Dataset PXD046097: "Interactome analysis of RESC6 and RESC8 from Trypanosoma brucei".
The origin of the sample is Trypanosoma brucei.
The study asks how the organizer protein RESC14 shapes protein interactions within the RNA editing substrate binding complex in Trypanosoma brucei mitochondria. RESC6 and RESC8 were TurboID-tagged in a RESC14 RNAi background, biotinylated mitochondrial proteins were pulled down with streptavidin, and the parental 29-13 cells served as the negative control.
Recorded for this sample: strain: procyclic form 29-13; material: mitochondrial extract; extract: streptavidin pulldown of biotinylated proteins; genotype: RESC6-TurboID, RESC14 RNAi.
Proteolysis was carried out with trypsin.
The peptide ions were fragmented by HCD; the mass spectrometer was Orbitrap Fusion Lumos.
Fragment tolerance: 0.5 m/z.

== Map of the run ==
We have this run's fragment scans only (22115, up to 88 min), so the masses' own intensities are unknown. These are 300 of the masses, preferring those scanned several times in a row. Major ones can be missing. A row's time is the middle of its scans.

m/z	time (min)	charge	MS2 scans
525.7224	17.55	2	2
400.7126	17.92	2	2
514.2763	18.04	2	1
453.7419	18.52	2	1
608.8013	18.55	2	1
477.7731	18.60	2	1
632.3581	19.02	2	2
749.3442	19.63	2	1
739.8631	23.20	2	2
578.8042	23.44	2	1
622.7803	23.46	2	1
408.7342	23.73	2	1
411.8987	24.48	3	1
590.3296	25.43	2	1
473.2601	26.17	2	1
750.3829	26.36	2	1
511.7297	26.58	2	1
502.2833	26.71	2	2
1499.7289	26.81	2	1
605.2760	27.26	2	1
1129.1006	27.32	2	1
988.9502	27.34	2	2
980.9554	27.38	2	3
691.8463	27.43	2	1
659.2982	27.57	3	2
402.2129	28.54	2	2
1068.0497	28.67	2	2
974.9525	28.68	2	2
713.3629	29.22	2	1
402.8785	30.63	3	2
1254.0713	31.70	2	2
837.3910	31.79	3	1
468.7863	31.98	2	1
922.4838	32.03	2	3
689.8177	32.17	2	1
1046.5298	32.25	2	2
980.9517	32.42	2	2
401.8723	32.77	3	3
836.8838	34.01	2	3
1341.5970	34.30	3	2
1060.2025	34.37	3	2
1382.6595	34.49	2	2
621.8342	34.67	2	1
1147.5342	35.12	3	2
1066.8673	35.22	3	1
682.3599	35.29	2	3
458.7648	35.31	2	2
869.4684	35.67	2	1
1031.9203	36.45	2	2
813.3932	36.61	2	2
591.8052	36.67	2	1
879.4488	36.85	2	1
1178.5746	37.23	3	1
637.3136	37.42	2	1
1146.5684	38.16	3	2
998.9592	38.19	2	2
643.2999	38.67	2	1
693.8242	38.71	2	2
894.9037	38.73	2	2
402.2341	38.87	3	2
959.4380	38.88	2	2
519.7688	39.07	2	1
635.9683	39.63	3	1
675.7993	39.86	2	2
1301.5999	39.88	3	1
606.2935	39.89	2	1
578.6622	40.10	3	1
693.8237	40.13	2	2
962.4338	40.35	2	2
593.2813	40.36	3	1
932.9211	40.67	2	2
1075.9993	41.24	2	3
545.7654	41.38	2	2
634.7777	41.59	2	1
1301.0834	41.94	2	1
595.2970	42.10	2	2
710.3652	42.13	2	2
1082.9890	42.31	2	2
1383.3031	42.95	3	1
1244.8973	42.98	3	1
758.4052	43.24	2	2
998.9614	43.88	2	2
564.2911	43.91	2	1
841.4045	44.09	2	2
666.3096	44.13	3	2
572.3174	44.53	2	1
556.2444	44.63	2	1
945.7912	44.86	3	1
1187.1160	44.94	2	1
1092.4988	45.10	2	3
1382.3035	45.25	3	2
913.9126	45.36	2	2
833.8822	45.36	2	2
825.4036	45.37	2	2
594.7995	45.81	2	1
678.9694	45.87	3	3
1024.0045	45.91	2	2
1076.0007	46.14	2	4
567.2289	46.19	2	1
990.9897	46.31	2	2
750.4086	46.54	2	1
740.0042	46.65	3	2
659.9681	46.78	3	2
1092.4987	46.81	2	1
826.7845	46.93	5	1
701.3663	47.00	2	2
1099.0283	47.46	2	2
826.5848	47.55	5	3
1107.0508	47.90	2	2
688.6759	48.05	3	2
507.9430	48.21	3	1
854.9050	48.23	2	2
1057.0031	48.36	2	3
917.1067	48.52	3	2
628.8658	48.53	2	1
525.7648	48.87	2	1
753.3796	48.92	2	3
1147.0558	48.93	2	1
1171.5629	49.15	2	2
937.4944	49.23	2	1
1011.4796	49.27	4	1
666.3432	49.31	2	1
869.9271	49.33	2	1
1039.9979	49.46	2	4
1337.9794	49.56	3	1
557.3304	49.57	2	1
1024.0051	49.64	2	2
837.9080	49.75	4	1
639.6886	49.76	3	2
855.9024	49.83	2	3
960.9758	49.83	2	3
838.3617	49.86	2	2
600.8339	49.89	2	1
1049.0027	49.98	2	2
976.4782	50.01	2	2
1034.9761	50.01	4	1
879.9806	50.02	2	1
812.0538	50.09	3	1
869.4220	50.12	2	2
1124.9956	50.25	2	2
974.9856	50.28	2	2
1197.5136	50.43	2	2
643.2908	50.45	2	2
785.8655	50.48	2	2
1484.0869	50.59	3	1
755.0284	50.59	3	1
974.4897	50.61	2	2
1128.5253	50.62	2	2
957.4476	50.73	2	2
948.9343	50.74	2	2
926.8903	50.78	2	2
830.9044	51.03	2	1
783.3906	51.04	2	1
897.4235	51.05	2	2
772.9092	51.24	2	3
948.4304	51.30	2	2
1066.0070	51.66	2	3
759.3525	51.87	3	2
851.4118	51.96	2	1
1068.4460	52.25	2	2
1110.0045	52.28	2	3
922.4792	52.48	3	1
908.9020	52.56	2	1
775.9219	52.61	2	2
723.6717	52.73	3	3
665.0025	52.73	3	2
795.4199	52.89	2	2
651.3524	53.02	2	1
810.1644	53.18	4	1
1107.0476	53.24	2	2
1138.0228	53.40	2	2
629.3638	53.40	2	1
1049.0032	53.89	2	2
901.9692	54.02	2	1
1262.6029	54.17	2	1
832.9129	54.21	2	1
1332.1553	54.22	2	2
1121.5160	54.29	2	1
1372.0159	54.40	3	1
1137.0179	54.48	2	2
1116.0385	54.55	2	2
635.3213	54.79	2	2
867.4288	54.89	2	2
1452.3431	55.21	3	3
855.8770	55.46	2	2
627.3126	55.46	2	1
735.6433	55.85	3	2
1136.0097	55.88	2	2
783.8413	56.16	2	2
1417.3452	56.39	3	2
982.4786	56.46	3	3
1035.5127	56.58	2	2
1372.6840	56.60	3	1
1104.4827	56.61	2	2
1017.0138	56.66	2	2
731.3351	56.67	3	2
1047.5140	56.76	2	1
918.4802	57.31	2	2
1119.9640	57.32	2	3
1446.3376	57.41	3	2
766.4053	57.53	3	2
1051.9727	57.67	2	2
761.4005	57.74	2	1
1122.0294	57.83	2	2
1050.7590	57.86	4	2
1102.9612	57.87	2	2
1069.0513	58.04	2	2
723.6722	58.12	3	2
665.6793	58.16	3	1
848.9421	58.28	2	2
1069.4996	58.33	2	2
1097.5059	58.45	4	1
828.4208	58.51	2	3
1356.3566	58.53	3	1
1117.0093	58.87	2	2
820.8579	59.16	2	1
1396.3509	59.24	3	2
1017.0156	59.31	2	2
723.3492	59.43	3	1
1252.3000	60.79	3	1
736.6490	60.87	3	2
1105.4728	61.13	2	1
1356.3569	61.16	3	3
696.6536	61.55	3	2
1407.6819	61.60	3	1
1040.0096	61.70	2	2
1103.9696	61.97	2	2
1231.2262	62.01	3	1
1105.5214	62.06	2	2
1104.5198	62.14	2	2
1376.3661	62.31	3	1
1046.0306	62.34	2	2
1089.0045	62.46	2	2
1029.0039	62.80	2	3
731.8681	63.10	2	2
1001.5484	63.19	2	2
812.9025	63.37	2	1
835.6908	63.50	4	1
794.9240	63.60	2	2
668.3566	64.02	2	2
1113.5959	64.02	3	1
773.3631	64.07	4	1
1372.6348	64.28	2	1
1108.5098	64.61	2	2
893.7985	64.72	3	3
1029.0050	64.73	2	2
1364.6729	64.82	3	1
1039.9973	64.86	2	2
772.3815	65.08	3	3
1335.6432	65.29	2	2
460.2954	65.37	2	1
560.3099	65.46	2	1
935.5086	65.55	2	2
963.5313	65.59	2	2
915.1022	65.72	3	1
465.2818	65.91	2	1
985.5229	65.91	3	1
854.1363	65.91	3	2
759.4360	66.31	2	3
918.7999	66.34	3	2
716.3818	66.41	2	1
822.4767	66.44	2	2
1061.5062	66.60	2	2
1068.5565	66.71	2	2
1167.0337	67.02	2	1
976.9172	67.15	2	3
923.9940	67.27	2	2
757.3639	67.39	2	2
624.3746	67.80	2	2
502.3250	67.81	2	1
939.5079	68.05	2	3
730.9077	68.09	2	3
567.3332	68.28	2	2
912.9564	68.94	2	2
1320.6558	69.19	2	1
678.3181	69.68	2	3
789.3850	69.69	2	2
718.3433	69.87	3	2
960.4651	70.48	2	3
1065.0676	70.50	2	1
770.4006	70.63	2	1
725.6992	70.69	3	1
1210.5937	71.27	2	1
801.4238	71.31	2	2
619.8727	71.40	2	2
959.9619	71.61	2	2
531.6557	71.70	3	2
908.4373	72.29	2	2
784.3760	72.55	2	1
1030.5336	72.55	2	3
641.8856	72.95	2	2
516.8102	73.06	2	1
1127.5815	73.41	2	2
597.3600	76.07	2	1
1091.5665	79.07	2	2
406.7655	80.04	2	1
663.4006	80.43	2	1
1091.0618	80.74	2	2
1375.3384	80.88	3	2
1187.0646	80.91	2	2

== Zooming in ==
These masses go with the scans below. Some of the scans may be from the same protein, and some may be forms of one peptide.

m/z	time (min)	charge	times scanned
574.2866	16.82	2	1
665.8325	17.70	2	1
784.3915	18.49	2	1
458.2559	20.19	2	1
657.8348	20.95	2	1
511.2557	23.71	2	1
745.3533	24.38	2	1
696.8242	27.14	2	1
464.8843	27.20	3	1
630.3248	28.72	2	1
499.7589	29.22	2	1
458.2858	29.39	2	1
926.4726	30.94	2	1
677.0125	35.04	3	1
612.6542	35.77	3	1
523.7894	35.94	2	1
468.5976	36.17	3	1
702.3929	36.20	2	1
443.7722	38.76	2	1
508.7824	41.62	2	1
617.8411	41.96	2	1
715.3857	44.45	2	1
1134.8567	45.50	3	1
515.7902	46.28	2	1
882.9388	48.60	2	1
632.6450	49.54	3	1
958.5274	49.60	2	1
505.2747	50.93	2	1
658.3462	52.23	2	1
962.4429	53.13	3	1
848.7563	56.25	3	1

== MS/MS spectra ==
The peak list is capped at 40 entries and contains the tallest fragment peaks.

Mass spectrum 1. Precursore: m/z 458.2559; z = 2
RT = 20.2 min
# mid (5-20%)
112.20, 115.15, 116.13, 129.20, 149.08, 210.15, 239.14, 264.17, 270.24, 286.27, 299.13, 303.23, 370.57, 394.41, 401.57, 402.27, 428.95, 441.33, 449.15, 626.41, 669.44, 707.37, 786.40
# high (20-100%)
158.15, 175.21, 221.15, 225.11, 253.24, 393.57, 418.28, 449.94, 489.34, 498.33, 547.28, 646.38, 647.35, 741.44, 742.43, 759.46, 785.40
Peak labels: y1 = 175.21, y5 = 646.38, b2-NH3 = 253.24, b6 = 741.44, b6 iso1 = 742.43, y4 = 547.28, b4 = 498.33, y1-NH3 = 158.15, y5 iso1 = 647.35, y6-NH3 = 785.40, y3 = 418.28, precursor-H2O^2+ = 449.15, b2 = 270.24, b5 = 626.41, y6-NH3 iso1 = 786.40
Interpretation: LRVEQDR
Match confidence: 99%
Could also be: none

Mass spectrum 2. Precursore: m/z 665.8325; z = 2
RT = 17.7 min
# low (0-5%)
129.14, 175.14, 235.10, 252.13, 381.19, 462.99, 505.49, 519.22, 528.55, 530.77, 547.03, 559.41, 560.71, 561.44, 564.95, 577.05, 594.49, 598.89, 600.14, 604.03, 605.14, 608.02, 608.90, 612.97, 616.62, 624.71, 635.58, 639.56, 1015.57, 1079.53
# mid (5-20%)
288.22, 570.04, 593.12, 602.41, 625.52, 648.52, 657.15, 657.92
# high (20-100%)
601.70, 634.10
Peak labels: precursor-H2O^2+ = 657.15, b4-H2O = 561.44, y1-H2O = 129.14
Interpretation: HRREEESLM[+15.9949]K
Match confidence: 90%
Could also be: none

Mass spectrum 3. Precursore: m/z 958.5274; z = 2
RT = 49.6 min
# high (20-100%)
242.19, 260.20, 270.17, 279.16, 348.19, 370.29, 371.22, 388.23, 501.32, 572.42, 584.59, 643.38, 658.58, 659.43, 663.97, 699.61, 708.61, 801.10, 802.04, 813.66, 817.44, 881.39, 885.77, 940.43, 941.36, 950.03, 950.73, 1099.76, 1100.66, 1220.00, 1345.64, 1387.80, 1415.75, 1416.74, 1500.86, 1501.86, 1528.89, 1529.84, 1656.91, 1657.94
Peak labels: y15^2+ = 801.10, b14 = 1415.75, b15 = 1528.89, y2 = 260.20, y4 = 501.32, b14^2+ = 708.61, b14 iso1 = 1416.74, b16 = 1656.91, y3-H2O = 370.29, y3 = 388.23, b16 iso1 = 1657.94, b15 iso1 = 1529.84, y6 = 643.38, y5 = 572.42, y2-H2O = 242.19, y13 = 1387.80, b8-H2O = 881.39, y8 = 817.44, b6 = 658.58, b17^2+ = 885.77
Interpretation: LSDGREIQSLSSAAIQLK
Match confidence: 99%
Could also be: none

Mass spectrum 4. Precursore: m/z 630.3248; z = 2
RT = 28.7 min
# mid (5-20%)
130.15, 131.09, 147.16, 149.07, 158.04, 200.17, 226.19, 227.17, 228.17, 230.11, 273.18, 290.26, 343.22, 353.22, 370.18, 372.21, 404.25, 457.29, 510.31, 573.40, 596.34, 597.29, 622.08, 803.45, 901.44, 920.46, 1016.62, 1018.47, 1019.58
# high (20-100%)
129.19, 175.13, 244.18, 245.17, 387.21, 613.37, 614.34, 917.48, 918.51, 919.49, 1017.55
Peak labels: y2 = 244.18, b8 = 917.48, a1 or y1-H2O = 129.19, y2-H2O = 226.19, y1 = 147.16, b2 = 228.17, a2 = 200.17, b9 = 1016.62, y8-H2O^2+ = 457.29, y3 = 343.22
Interpretation: RATMINDDVPK
Match confidence: 99%
Could also be: none

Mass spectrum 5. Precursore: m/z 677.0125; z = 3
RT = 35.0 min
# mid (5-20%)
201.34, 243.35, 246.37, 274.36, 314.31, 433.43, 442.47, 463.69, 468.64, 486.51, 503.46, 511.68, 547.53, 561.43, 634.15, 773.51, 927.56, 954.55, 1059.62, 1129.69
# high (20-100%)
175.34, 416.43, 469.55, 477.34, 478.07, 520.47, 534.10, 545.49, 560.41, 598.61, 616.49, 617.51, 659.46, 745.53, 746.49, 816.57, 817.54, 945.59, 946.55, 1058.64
Peak labels: y7 = 816.57, y8 = 945.59, y5 = 616.49, y6 = 745.53, b9-H2O^2+ = 534.10, y8 iso1 = 946.55, y7 iso1 = 817.54, y9 = 1058.64, y4 = 545.49, y3 = 416.43, b8-H2O^2+ = 477.34, y6 iso1 = 746.49, y1 = 175.34, y5 iso1 = 617.51, y9 iso1 = 1059.62, b8^2+ = 486.51, b8-NH3 = 954.55, b11-H2O^2+ = 634.15, y10 = 1129.69
Interpretation: QKKEEQEALEAEAELQR
Match confidence: 99%
Could also be: none

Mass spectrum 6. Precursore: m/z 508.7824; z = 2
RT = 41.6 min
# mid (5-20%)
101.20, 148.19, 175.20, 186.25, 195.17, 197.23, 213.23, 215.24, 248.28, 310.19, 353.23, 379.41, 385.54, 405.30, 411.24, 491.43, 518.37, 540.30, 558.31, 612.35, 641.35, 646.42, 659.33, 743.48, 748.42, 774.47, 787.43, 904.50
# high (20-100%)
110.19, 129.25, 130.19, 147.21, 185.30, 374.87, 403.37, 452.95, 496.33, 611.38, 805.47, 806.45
Peak labels: b6 = 743.48, y1 = 175.20, a2 = 215.24, y5 = 646.42, y6 = 774.47, b3-H2O = 353.23, y4 = 518.37, y3 = 405.30
Interpretation: ELQQLMVR
Match confidence: 90%
Could also be: none

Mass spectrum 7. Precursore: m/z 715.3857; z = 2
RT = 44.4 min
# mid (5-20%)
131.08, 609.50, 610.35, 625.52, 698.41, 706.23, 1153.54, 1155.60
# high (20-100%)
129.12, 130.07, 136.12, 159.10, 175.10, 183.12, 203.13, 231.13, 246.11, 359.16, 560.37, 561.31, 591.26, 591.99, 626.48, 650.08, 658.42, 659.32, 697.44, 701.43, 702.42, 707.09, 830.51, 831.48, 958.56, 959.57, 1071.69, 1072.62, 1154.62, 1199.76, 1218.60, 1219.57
Peak labels: y6 = 701.43, b3 = 359.16, y7 = 830.51, y8 = 958.56, a2 = 203.13, y9 = 1071.69, y6 iso1 = 702.42, y1 = 175.10, y8 iso1 = 959.57, y10 = 1199.76, y9 iso1 = 1072.62, y2 = 246.11, b2 = 231.13, y7 iso1 = 831.48, immonium W = 159.10, y11^2+ = 650.08, precursor-H2O^2+ = 706.23
Interpretation: MVQLKEPWATAR
Match confidence: 99%
Could also be: none

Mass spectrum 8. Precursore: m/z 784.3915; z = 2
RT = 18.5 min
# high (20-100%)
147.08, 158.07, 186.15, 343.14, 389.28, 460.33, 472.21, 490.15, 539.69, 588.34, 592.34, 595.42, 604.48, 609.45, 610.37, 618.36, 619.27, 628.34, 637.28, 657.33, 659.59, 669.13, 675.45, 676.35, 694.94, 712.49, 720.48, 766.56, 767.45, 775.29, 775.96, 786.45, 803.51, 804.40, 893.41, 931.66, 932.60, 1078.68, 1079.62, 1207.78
Peak labels: y8 = 675.45, y9 = 803.51, y10 = 931.66, y11 = 1078.68, y14^2+ = 712.49, precursor-H2O^2+ = 775.29, y10 iso1 = 932.60, y7 = 588.34, b5-H2O = 472.21, y13^2+ = 669.13, b5 = 490.15, y4 = 389.28, b8 = 893.41, y11 iso1 = 1079.62, y5 = 460.33, y12^2+ = 604.48, y12-H2O^2+ = 595.42, b6-H2O = 619.27, y1 = 147.08, y12 = 1207.78, b6 = 637.28, y9 iso1 = 804.40, b4-H2O = 343.14, y8 iso1 = 676.35, y8-H2O = 657.33
Interpretation: SGSEEFKQSGAAGGKK
Match confidence: 99%
Could also be: none

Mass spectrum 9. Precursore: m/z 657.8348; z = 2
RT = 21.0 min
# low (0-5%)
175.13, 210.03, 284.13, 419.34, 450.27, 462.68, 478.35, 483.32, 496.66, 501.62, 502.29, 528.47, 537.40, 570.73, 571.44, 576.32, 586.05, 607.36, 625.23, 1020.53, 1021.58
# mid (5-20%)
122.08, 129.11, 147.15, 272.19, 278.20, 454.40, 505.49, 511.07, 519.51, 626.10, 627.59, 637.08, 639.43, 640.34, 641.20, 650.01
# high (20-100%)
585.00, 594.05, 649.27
Peak labels: precursor-H2O^2+ = 649.27, b9^2+ = 585.00, b8^2+ = 519.51, y1-H2O = 129.11, y1 = 147.15, y2 = 278.20, b3 = 450.27, y4 = 478.35, y5 = 607.36, b8-NH3 = 1020.53
Interpretation: HRREEESLMK
Match confidence: 99%
Could also be: none

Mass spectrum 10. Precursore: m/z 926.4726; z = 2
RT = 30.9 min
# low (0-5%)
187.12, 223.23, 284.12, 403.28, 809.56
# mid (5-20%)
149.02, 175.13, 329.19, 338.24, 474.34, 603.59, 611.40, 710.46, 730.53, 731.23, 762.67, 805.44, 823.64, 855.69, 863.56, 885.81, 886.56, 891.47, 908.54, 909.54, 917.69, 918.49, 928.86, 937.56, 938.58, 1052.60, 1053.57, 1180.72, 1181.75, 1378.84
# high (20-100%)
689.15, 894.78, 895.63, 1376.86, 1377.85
Peak labels: y12 = 1376.86, y12^2+ = 689.15, y12 iso1 = 1377.85, y9 = 1052.60, y10 = 1180.72, y5 = 611.40, y8 = 937.56, y10 iso1 = 1181.75, y9 iso1 = 1053.57, precursor-H2O^2+ = 917.69, y1 = 175.13, y6 = 710.46, y13^2+ = 762.67, b4 = 329.19, y15^2+ = 855.69, y4 = 474.34, y8 iso1 = 938.58, y7 = 809.56, y3 = 403.28
Interpretation: AAGEM[+15.9949]PVKDQVVHAVER
Match confidence: 99%
Could also be: none

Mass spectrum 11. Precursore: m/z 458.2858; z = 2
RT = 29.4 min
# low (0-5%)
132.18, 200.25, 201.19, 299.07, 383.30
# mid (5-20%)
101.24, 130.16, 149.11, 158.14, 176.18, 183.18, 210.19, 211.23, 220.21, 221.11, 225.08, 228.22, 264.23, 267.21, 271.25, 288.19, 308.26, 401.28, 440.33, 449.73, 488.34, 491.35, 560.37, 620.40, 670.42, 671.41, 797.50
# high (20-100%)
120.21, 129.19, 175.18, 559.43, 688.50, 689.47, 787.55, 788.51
Peak labels: y6 = 688.50, y7 = 787.55, y6 iso1 = 689.47, y5 = 559.43, y7 iso1 = 788.51, y1 = 175.18, y4 = 488.34, y5 iso1 = 560.37, y6-H2O = 670.42, a1 = 101.24, b2 = 228.22, b2-NH3 = 211.23, b2-H2O = 210.19, y2 = 288.19, y3 = 401.28, y1-NH3 = 158.14, y3-H2O = 383.30, a2 = 200.25
Interpretation: KVEASLLR
Match confidence: 99%
Could also be: none

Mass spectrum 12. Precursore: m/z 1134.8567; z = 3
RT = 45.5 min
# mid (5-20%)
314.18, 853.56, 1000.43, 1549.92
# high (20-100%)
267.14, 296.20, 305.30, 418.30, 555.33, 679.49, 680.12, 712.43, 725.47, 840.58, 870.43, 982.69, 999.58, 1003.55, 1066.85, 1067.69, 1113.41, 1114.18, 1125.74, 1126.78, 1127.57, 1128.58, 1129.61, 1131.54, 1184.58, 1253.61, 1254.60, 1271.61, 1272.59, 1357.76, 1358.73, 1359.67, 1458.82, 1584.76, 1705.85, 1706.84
Peak labels: y12 = 1357.76, b13 = 1271.61, y12 iso1 = 1358.73, y19^2+ = 1066.85, b11 = 1127.57, y7 = 725.47, b2 = 267.14, b13 iso1 = 1272.59, y15 = 1705.85, b10 = 999.58, b13-H2O = 1253.61, y9 = 1003.55, y5 = 555.33, b12 = 1184.58, y13 = 1458.82, b7 = 712.43, y8 = 840.58, y4 = 418.30, y3 = 305.30, b16 = 1584.76, y15 iso1 = 1706.84, b11 iso1 = 1128.58, y10 = 1131.54, b9 = 870.43, b10 iso1 = 1000.43, b29^2+ = 1549.92, y15^2+ = 853.56
Interpretation: HESASLSSAEQGSPSELSC[+57.0215]TPEQYDGLHLASK
Match confidence: 99%
Could also be: none

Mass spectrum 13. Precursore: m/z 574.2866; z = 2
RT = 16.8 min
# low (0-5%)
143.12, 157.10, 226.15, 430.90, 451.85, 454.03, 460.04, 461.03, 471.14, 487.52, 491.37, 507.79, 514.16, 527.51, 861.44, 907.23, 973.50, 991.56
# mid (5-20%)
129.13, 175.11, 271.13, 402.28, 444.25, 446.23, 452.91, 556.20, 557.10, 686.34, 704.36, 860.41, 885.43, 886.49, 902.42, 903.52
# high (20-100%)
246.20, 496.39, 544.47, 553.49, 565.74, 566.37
Peak labels: precursor-H2O^2+ = 565.74, y2 = 246.20, y1 = 175.11, b3 = 444.25, b7-NH3 = 885.43, b7 = 902.42, b4-NH3 = 556.20, y6-H2O = 686.34, y7 = 860.41, b2-NH3 = 271.13, y6 = 704.36, b7 iso1 = 903.52, y4 = 446.23, b7-NH3 iso1 = 886.49, y1-H2O = 157.10, b8 = 973.50, y7^2+ = 430.90, y7 iso1 = 861.44
Interpretation: MRREEAEAR
Match confidence: 99%
Could also be: none

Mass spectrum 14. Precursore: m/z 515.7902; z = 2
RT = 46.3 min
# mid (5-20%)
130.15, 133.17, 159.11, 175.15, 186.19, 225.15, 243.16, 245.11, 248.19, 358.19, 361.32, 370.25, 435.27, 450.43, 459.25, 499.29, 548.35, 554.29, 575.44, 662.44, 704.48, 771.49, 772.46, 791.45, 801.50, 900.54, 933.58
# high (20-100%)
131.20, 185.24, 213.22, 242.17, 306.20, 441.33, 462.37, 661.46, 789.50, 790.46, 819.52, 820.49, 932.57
Peak labels: y6 = 789.50, y6 iso1 = 790.46, y5 = 661.46, b2 = 242.17, y2 = 306.20, y4 = 548.35, y7^2+ = 459.25, y7-H2O^2+ = 450.43, y6-NH3 = 772.46, b2-NH3 = 225.15, y3 = 435.27, y7-NH3 = 900.54, y1 = 175.15, y5 iso1 = 662.44, y6-H2O = 771.49, b3 = 370.25
Interpretation: LQQLLEMR
Match confidence: 99%
Could also be: none

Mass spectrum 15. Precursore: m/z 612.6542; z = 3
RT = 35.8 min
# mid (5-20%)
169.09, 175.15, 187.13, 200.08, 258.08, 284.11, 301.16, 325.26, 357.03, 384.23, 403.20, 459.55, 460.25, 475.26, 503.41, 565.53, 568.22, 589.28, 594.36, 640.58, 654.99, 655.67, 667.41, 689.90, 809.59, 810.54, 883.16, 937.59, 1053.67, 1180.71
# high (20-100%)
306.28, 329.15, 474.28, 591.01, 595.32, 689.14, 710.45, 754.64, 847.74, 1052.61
Compared with scan 10, the neutral mass is about 15.99 Da lighter. The peaks in common include scan 10's y3, y4, y6, y7, y8, y9, y10 and y12^2+. Shifted by that mass, divided by the ion's charge: scan 10's y13^2+ to 754.64, y15^2+ to 847.74.
Peak labels: y12^2+ = 689.14, y10^2+ = 591.01, y13^2+ = 754.64, y6 = 710.45, y15^2+ = 847.74, b4 = 329.15, y5^2+ = 306.28, y9 = 1052.61, y4 = 474.28, y15^3+ = 565.53, y5-NH3 = 594.36, y11^2+ = 640.58, b5 = 460.25, y1 = 175.15, y13^3+ = 503.41, y16^3+ = 589.28, y9 iso1 = 1053.67, y10 = 1180.71, b3 = 200.08, a4 = 301.16, y4 iso1 = 475.26, y7 = 809.59, y8 = 937.59, y3 = 403.20, y16^2+ = 883.16
Interpretation: AAGEMPVKDQVVHAVER
Match confidence: 99%
Could also be: none

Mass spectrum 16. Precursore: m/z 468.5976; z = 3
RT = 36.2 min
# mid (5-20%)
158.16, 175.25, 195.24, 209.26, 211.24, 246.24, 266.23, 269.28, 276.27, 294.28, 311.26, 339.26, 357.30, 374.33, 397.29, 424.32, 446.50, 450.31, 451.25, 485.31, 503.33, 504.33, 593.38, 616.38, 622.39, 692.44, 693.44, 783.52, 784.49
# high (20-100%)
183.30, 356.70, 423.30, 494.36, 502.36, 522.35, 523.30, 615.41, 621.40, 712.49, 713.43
Peak labels: y6 = 712.49, b5 = 522.35, y4 = 502.36, y5 = 615.41, b6 = 621.40, b4 = 423.30, y6 iso1 = 713.43, y6^2+ = 356.70, b5 iso1 = 523.30, a5 = 494.36, y7 = 783.52, b7 = 692.44, y1 = 175.25, b3 = 294.28, b2 = 195.24, y3 = 374.33, y4 iso1 = 503.33, b6 iso1 = 622.39, y2 = 246.24, y5 iso1 = 616.38, b4 iso1 = 424.32, y1-NH3 = 158.16, y4-NH3 = 485.31, a3 = 266.23, y7 iso1 = 784.49, b3-H2O = 276.27, b6^2+ = 311.26, b7 iso1 = 693.44
Interpretation: HGVEVVAPLQQAR
Match confidence: 99%
Could also be: none

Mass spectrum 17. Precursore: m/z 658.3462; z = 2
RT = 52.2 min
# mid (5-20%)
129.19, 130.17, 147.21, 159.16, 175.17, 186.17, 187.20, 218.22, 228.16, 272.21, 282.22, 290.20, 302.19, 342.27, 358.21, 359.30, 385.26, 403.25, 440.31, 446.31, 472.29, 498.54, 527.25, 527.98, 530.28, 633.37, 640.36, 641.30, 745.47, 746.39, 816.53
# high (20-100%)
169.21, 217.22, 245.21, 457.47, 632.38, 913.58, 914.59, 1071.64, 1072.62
Peak labels: y8 = 913.58, y8 iso1 = 914.59, y10 = 1071.64, a2 = 217.22, y10 iso1 = 1072.62, y5 = 632.38, b2 = 245.21, y8^2+ = 457.47, y4 = 446.31, y6 = 745.47, b3 = 302.19, y7 = 816.53, immonium W = 159.16, y3 = 359.30, b4-H2O = 385.26, y3-NH3 = 342.27, y1 = 175.17, b2-NH3 = 228.16, y5 iso1 = 633.37, b4 = 403.25, a5 = 472.29, y6 iso1 = 746.39
Interpretation: LMGTPALWSPSR
Match confidence: 99%
Could also be: none

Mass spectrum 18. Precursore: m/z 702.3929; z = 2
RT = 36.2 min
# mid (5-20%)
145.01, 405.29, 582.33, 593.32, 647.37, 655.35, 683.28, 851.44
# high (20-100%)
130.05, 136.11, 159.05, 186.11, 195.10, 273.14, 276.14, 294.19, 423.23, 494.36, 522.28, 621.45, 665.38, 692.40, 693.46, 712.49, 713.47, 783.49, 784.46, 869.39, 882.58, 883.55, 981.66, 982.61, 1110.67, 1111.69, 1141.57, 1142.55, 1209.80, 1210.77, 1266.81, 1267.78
Same neutral mass as scan 16, at another charge and at about the same time. Recurring here: scan 16's b2, b3, b4, b5, b6, b7, y6 and y7.
Peak labels: y8 = 882.58, y12 = 1266.81, b2 = 195.10, y7 = 783.49, y10 = 1110.67, y6 = 712.49, y12 iso1 = 1267.78, y11 = 1209.80, b3 = 294.19, y9 = 981.66, b5 = 522.28, precursor-H2O^2+ = 693.46, b4 = 423.23, y10 iso1 = 1111.69, b6 = 621.45, b3-H2O = 276.14, y11 iso1 = 1210.77, y8 iso1 = 883.55, y9 iso1 = 982.61, y7 iso1 = 784.46, b7 = 692.40, a5 = 494.36, y6 iso1 = 713.47, a6 = 593.32, b4-H2O = 405.29
Interpretation: HGVEVVAPLQQAR
Match confidence: 99%
Could also be: none

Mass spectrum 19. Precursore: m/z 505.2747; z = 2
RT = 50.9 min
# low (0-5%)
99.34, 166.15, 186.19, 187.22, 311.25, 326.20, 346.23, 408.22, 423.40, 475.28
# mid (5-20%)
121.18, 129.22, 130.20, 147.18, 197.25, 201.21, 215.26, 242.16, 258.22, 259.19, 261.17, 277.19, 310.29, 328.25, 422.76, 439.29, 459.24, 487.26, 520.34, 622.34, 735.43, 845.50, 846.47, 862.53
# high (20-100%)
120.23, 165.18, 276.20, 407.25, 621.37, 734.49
Peak labels: y2 or b2 = 276.20, y6 = 734.49, y5 = 621.37, y3 = 407.25, b7-H2O or y7-NH3 = 845.50, b2-NH3 or y2-NH3 = 259.19, y6 iso1 = 735.43, y4 = 520.34, b2-H2O or y2-H2O = 258.22, y1 = 147.18, y1-H2O = 129.22, y5 iso1 = 622.34, y7 = 862.53, y3 iso1 = 408.22
Interpretation: FQITLMEK
Match confidence: 99%
Could also be: none

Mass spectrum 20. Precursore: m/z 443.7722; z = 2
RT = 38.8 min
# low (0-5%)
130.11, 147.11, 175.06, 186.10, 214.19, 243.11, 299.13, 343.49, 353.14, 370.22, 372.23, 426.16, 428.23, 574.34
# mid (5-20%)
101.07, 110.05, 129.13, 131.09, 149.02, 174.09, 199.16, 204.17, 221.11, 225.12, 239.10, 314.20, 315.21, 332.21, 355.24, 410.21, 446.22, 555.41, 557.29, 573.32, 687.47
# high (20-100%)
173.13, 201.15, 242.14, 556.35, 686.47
Peak labels: a2 = 173.13, b2 = 201.15, y6 = 686.47, y5-NH3 = 556.35, y3-NH3 = 315.21, y2 = 204.17, y5 = 573.32, y3 = 332.21, b3 = 314.20, y6 iso1 = 687.47, b5 = 555.41, y1-H2O = 129.13, y5-NH3 iso1 = 557.29, y1 = 147.11, y2-H2O = 186.10, y5 iso1 = 574.34, y4-NH3 = 428.23
Interpretation: SLIQLQGK
Match confidence: 99%
Could also be: none

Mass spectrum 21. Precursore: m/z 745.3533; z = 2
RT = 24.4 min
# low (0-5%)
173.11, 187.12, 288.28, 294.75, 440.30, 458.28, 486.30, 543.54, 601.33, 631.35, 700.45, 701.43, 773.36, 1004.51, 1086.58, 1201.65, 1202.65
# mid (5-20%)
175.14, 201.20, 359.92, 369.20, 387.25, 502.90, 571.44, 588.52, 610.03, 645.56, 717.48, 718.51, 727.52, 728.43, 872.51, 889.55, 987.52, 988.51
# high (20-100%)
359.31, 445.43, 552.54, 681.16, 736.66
Peak labels: y8^2+ = 445.43, precursor-H2O^2+ = 736.66, y10^2+ = 552.54, a4 = 359.31, y13^2+ = 681.16, y1 = 175.14, y6 = 717.48, y9-NH3 = 987.52, b4-H2O = 369.20, y12^2+ = 645.56, y8 = 889.55, b4 = 387.25, b2 = 201.20, y9^2+ = 502.90, y8-NH3 = 872.51, y11^2+ = 610.03, y5-NH3 = 571.44, y5 = 588.52, y6 iso1 = 718.51, y9-NH3 iso1 = 988.51, y6-NH3 = 700.45, b6 = 601.33, b12 = 1202.65, a2 = 173.11, y2 = 288.28, y9 = 1004.51, a5 = 458.28, y11-NH3 = 1201.65, b8 = 773.36, y10-NH3 = 1086.58, b5 = 486.30
Interpretation: EAADVDGDEGSRLR
Match confidence: 99%
Could also be: none

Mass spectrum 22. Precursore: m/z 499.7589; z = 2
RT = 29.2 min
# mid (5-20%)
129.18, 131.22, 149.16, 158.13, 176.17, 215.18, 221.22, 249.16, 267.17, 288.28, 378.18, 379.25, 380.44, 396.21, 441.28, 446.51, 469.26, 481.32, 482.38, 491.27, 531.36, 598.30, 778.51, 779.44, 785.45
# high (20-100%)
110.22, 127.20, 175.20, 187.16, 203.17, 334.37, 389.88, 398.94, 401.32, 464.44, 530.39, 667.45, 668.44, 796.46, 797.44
Peak labels: y5^2+ = 334.37, y1 = 175.20, y5 = 667.45, y4 = 530.39, y6 = 796.46, y7^2+ = 464.44, y3 = 401.32, immonium H = 110.22, y6 iso1 = 797.44, y5 iso1 = 668.44, b2 = 203.17, y6^2+ = 398.94, y4 iso1 = 531.36, y2 = 288.28, y6-H2O = 778.51, y1-NH3 = 158.13, b4 = 469.26, b5 = 598.30, a4 = 441.28
Interpretation: AMEHELLR
Match confidence: 99%
Could also be: none

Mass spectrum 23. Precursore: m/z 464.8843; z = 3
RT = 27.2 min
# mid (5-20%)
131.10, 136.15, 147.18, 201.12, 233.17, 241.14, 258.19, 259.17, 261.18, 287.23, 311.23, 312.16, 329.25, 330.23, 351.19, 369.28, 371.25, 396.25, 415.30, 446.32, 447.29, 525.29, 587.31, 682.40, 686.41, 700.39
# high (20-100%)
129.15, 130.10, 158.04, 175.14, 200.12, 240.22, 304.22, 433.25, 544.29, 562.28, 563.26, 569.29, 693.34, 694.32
Peak labels: y4 = 562.28, y5 = 693.34, y1 = 175.14, y3 = 433.25, y2 = 304.22, y4 iso1 = 563.26, y4-H2O = 544.29, y5 iso1 = 694.32, b5-H2O = 569.29, b2-H2O = 240.22, b2 = 258.19, b6-H2O = 682.40, b5 = 587.31, b6 = 700.39
Interpretation: EKEEALMEEER
Match confidence: 99%
Could also be: none

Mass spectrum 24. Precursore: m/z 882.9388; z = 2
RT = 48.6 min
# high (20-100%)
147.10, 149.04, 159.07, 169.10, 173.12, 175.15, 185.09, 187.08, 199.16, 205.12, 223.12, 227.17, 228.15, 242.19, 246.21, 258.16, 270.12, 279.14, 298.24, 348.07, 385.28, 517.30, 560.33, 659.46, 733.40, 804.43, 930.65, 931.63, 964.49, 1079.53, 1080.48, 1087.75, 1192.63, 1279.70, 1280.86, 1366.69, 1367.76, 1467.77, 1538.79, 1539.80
Peak labels: y9 = 1079.53, b2 = 227.17, a2 = 199.16, y11 = 1279.70, y6 = 733.40, y12 = 1366.69, y8 = 964.49, b3 = 298.24, y1 = 147.10, y14 = 1538.79, y9 iso1 = 1080.48, y4 = 517.30, y13 = 1467.77, a3 = 270.12, y10 = 1192.63, y12 iso1 = 1367.76, y11 iso1 = 1280.86, y7 = 804.43, y14 iso1 = 1539.80
Interpretation: LLATSSIDC[+57.0215]ASELQEK
Match confidence: 99%
Could also be: none

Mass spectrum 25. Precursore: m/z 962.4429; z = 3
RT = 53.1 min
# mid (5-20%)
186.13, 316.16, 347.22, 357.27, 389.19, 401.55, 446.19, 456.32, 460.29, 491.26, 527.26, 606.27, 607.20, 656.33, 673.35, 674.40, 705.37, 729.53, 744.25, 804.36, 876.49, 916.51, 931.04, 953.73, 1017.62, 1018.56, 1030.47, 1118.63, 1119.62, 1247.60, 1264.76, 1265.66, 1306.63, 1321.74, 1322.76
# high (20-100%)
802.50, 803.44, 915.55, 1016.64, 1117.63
Peak labels: y7 = 802.50, y7 iso1 = 803.44, y10 = 1117.63, y9 = 1016.64, y8 = 915.55, y10 iso1 = 1118.63, y12 = 1321.74, y5 = 606.27, y12 iso1 = 1322.76, y3 = 347.22, b6-NH3 = 656.33, y9 iso1 = 1017.62, b6 = 673.35, b7 = 744.25, y11-NH3 = 1247.60, b4 = 460.29, b10 = 1030.47, b2 = 186.13, y4 = 446.19, b12 = 1306.63, y6 = 705.37, y11 = 1264.76
Interpretation: GKNC[+57.0215]NVAGDNFEEEGFTTLPVC[+57.0215]VAEK
Match confidence: 99%
Could also be: none

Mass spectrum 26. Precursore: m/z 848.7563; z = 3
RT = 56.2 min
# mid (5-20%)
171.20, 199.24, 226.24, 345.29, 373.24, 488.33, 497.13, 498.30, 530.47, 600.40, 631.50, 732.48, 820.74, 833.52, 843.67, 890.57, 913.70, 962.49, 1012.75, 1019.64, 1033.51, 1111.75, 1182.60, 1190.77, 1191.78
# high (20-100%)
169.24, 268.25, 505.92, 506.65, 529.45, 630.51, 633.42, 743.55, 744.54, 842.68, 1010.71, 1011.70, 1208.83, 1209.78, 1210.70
Peak labels: y10 = 1010.71, y12 = 1208.83, y7 = 743.55, y5 = 529.45, y6 = 630.51, y10 iso1 = 1011.70, y12 iso1 = 1209.78, y10^2+ = 505.92, y8 = 842.68, y7 iso1 = 744.54, y9 = 913.70, y6 iso1 = 631.50, b9 = 962.49, y8 iso1 = 843.67, b3 = 226.24, y5 iso1 = 530.47, y12-H2O = 1190.77, a4 = 345.29, b4 = 373.24, b10 = 1033.51, y11 = 1111.75, b8 = 833.52, y12-H2O iso1 = 1191.78, b5 = 488.33
Interpretation: GPAFDESEEATTTPTPAVLTPLSGR
Match confidence: 99%
Could also be: none

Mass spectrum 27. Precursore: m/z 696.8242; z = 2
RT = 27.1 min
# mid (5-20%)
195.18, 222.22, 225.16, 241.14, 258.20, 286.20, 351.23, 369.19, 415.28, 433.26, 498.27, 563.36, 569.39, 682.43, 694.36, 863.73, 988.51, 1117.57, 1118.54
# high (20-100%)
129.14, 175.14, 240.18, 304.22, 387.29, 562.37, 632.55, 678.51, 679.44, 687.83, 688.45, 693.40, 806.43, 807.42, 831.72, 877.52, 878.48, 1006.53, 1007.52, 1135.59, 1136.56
Same neutral mass as scan 23, at another charge and at about the same time. Recurring here: scan 23's b2, y1, y2, y3, y4 and y5.
Peak labels: y9 = 1135.59, b2-H2O = 240.18, y8 = 1006.53, y9 iso1 = 1136.56, y7 = 877.52, y5 = 693.40, y6 = 806.43, y8 iso1 = 1007.52, y10^2+ = 632.55, precursor-H2O^2+ = 687.83, b3 = 387.29, y7 iso1 = 878.48, y2 = 304.22, y4 = 562.37, y1 = 175.14, y6 iso1 = 807.42, b3-H2O = 369.19, y5 iso1 = 694.36, y3 = 433.26, y9-H2O = 1117.57, b2 = 258.20, b5-H2O = 569.39, b4-H2O = 498.27, y2-H2O = 286.20, y3-H2O = 415.28, b6-H2O = 682.43, y8-H2O = 988.51, y4 iso1 = 563.36
Interpretation: EKEEALMEEER
Match confidence: 99%
Could also be: none

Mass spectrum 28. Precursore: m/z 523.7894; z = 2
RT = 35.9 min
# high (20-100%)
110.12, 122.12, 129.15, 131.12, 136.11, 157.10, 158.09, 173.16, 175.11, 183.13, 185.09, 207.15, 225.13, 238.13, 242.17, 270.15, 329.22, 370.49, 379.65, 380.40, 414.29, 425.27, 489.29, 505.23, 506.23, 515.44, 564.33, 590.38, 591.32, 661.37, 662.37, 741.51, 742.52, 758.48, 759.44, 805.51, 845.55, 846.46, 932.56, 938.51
Peak labels: y5 = 590.38, y1 = 175.11, y7 = 758.48, y6 = 661.37, b2-H2O = 183.13, y8 = 845.55, y1-H2O = 157.10, y5 iso1 = 591.32, y6 iso1 = 662.37, b3-H2O = 270.15, y9 = 932.56, y8-H2O^2+ = 414.29, y4 = 489.29, a2 = 173.16, y8 iso1 = 846.46
Interpretation: LSSPATLNSR via the M+1 peak
Match confidence: 90%
Could also be: LQQLLEM[+15.9949]R 5%

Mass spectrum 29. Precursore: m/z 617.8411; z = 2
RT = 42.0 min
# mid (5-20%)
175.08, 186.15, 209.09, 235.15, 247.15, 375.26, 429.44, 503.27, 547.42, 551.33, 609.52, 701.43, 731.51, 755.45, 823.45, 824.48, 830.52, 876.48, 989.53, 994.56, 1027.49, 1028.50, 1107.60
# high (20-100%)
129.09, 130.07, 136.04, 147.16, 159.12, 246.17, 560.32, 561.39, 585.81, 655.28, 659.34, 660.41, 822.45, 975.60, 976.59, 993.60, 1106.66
Peak labels: y1-H2O = 129.09, y2 = 246.17, y9 = 975.60, y10 = 1106.66, y1 = 147.16, y9 iso1 = 976.59, y10 iso1 = 1107.60, b9 = 989.53, y7 = 731.51, b3 = 375.26, y5 = 547.42, b8 = 876.48
Interpretation: KMDEALSTLVK
Match confidence: 99%
Could also be: none

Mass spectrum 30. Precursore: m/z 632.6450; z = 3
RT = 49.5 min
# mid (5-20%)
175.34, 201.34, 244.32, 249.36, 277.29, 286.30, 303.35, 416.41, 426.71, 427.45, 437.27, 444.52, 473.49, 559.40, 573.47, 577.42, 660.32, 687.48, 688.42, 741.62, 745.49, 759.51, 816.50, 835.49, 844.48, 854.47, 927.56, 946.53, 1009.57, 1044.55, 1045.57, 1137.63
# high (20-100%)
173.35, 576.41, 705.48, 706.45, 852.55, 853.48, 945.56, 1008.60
Peak labels: y6 = 852.55, y5 = 705.48, y4 = 576.41, y6 iso1 = 853.48, a2 = 173.35, b9 = 945.56, y8 = 1008.60, y5 iso1 = 706.45, y1 = 175.34, y4 iso1 = 577.42, y2 = 303.35, y3 = 416.41, b2 = 201.34, b6 = 660.32, b9 iso1 = 946.53, y8 iso1 = 1009.57, y5-NH3 = 688.42, y2-NH3 = 286.30, b10 = 1044.55, y4-NH3 = 559.40, y9 = 1137.63, b7 = 759.51, b9-H2O = 927.56, b5 = 573.47, y5-H2O = 687.48, b4-NH3 = 427.45, b9^2+ = 473.49, b10 iso1 = 1045.57, b4 = 444.52, y6-NH3 = 835.49
Interpretation: TVDKESVEGVFEC[+57.0215]IQR
Match confidence: 99%
Could also be: none

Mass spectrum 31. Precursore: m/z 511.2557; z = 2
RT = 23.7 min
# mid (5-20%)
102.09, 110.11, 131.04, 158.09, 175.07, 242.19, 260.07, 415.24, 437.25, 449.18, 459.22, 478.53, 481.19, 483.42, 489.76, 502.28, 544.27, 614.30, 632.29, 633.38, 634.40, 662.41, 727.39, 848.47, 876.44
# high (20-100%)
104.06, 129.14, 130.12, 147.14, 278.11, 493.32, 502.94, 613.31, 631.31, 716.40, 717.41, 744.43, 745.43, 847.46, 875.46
Peak labels: b6 = 744.43, a1 or y1-H2O = 129.14, y1 = 147.14, b5 = 631.31, immonium M = 104.06, b7 = 875.46, y2 = 278.11, b6 iso1 = 745.43, b5-H2O = 613.31, b7 iso1 = 876.44, precursor-H2O^2+ = 502.28, b4 = 544.27, b5 iso1 = 632.29, b3 = 415.24, b6-NH3 = 727.39
Interpretation: REEESLMK
Match confidence: 99%
Could also be: none

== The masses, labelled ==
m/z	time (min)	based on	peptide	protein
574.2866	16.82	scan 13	MRREEAEAR	Uncharacterized protein (Q389K6)
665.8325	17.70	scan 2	HRREEESLM[+15.9949]K	Uncharacterized protein (Q389K6)
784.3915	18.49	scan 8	SGSEEFKQSGAAGGKK	Uncharacterized protein (Q389K6)
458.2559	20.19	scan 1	LRVEQDR	Uncharacterized protein (Q389K6)
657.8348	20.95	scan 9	HRREEESLMK	Uncharacterized protein (Q389K6)
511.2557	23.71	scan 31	REEESLMK	Uncharacterized protein (Q389K6)
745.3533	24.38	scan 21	EAADVDGDEGSRLR	Uncharacterized protein (Q389K6)
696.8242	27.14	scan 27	EKEEALMEEER	Uncharacterized protein (Q389K6)
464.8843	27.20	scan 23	EKEEALMEEER	Uncharacterized protein (Q389K6)
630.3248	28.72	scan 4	RATMINDDVPK	Uncharacterized protein (Q389K6)
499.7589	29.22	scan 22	AMEHELLR	Uncharacterized protein (Q389K6)
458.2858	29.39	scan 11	KVEASLLR	Uncharacterized protein (Q389K6)
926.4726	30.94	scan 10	AAGEM[+15.9949]PVKDQVVHAVER	Uncharacterized protein (Q389K6)
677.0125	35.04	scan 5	QKKEEQEALEAEAELQR	Uncharacterized protein (Q389K6)
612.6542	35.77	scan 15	AAGEMPVKDQVVHAVER	Uncharacterized protein (Q389K6)
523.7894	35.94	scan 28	LSSPATLNSR via the M+1 peak	Trypsin (P00761) of Sus scrofa, a contaminant
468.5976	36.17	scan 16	HGVEVVAPLQQAR	Uncharacterized protein (Q389K6)
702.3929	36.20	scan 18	HGVEVVAPLQQAR	Uncharacterized protein (Q389K6)
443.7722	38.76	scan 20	SLIQLQGK	Uncharacterized protein (Q389K6)
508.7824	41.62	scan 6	ELQQLMVR	Uncharacterized protein (Q389K6)
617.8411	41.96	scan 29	KMDEALSTLVK	Uncharacterized protein (Q389K6)
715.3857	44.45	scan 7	MVQLKEPWATAR	Uncharacterized protein (Q389K6)
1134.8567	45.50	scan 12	HESASLSSAEQGSPSELSC[+57.0215]TPEQYDGLHLASK	Uncharacterized protein (Q389K6)
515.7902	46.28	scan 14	LQQLLEMR	Uncharacterized protein (Q389K6)
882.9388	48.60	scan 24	LLATSSIDC[+57.0215]ASELQEK	Uncharacterized protein (Q389K6)
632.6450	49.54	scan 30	TVDKESVEGVFEC[+57.0215]IQR	Uncharacterized protein (Q389K6)
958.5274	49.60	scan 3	LSDGREIQSLSSAAIQLK	Uncharacterized protein (Q389K6)
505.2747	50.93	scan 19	FQITLMEK	Uncharacterized protein (Q389K6)
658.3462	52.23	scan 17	LMGTPALWSPSR	Uncharacterized protein (Q389K6)
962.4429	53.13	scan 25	GKNC[+57.0215]NVAGDNFEEEGFTTLPVC[+57.0215]VAEK	Uncharacterized protein (Q389K6)
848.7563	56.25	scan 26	GPAFDESEEATTTPTPAVLTPLSGR	Uncharacterized protein (Q389K6)

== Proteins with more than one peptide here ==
- Scans 1, 2, 3, 4, 5, 6, 7, 8, 9, 10, 11, 12, 13, 14, 15, 16, 17, 18, 19, 20, 21, 22, 23, 24, 25, 26, 27, 29, 30 and 31: 26 peptides of Uncharacterized protein (Tb10.26.0630, Q389K6). These scans cover residues 507-518, 524-566, 582-592, 625-632, 635-650, 746-771, 781-798, 808-828, 840-850, 865-873, 876-883, 913-929, 943-959, 984-1015, 1059-1070, 1101-1108, 1136-1142, 1248-1255, 1285-1300, 1320-1344 and 1360-1375 of its 1386 residues.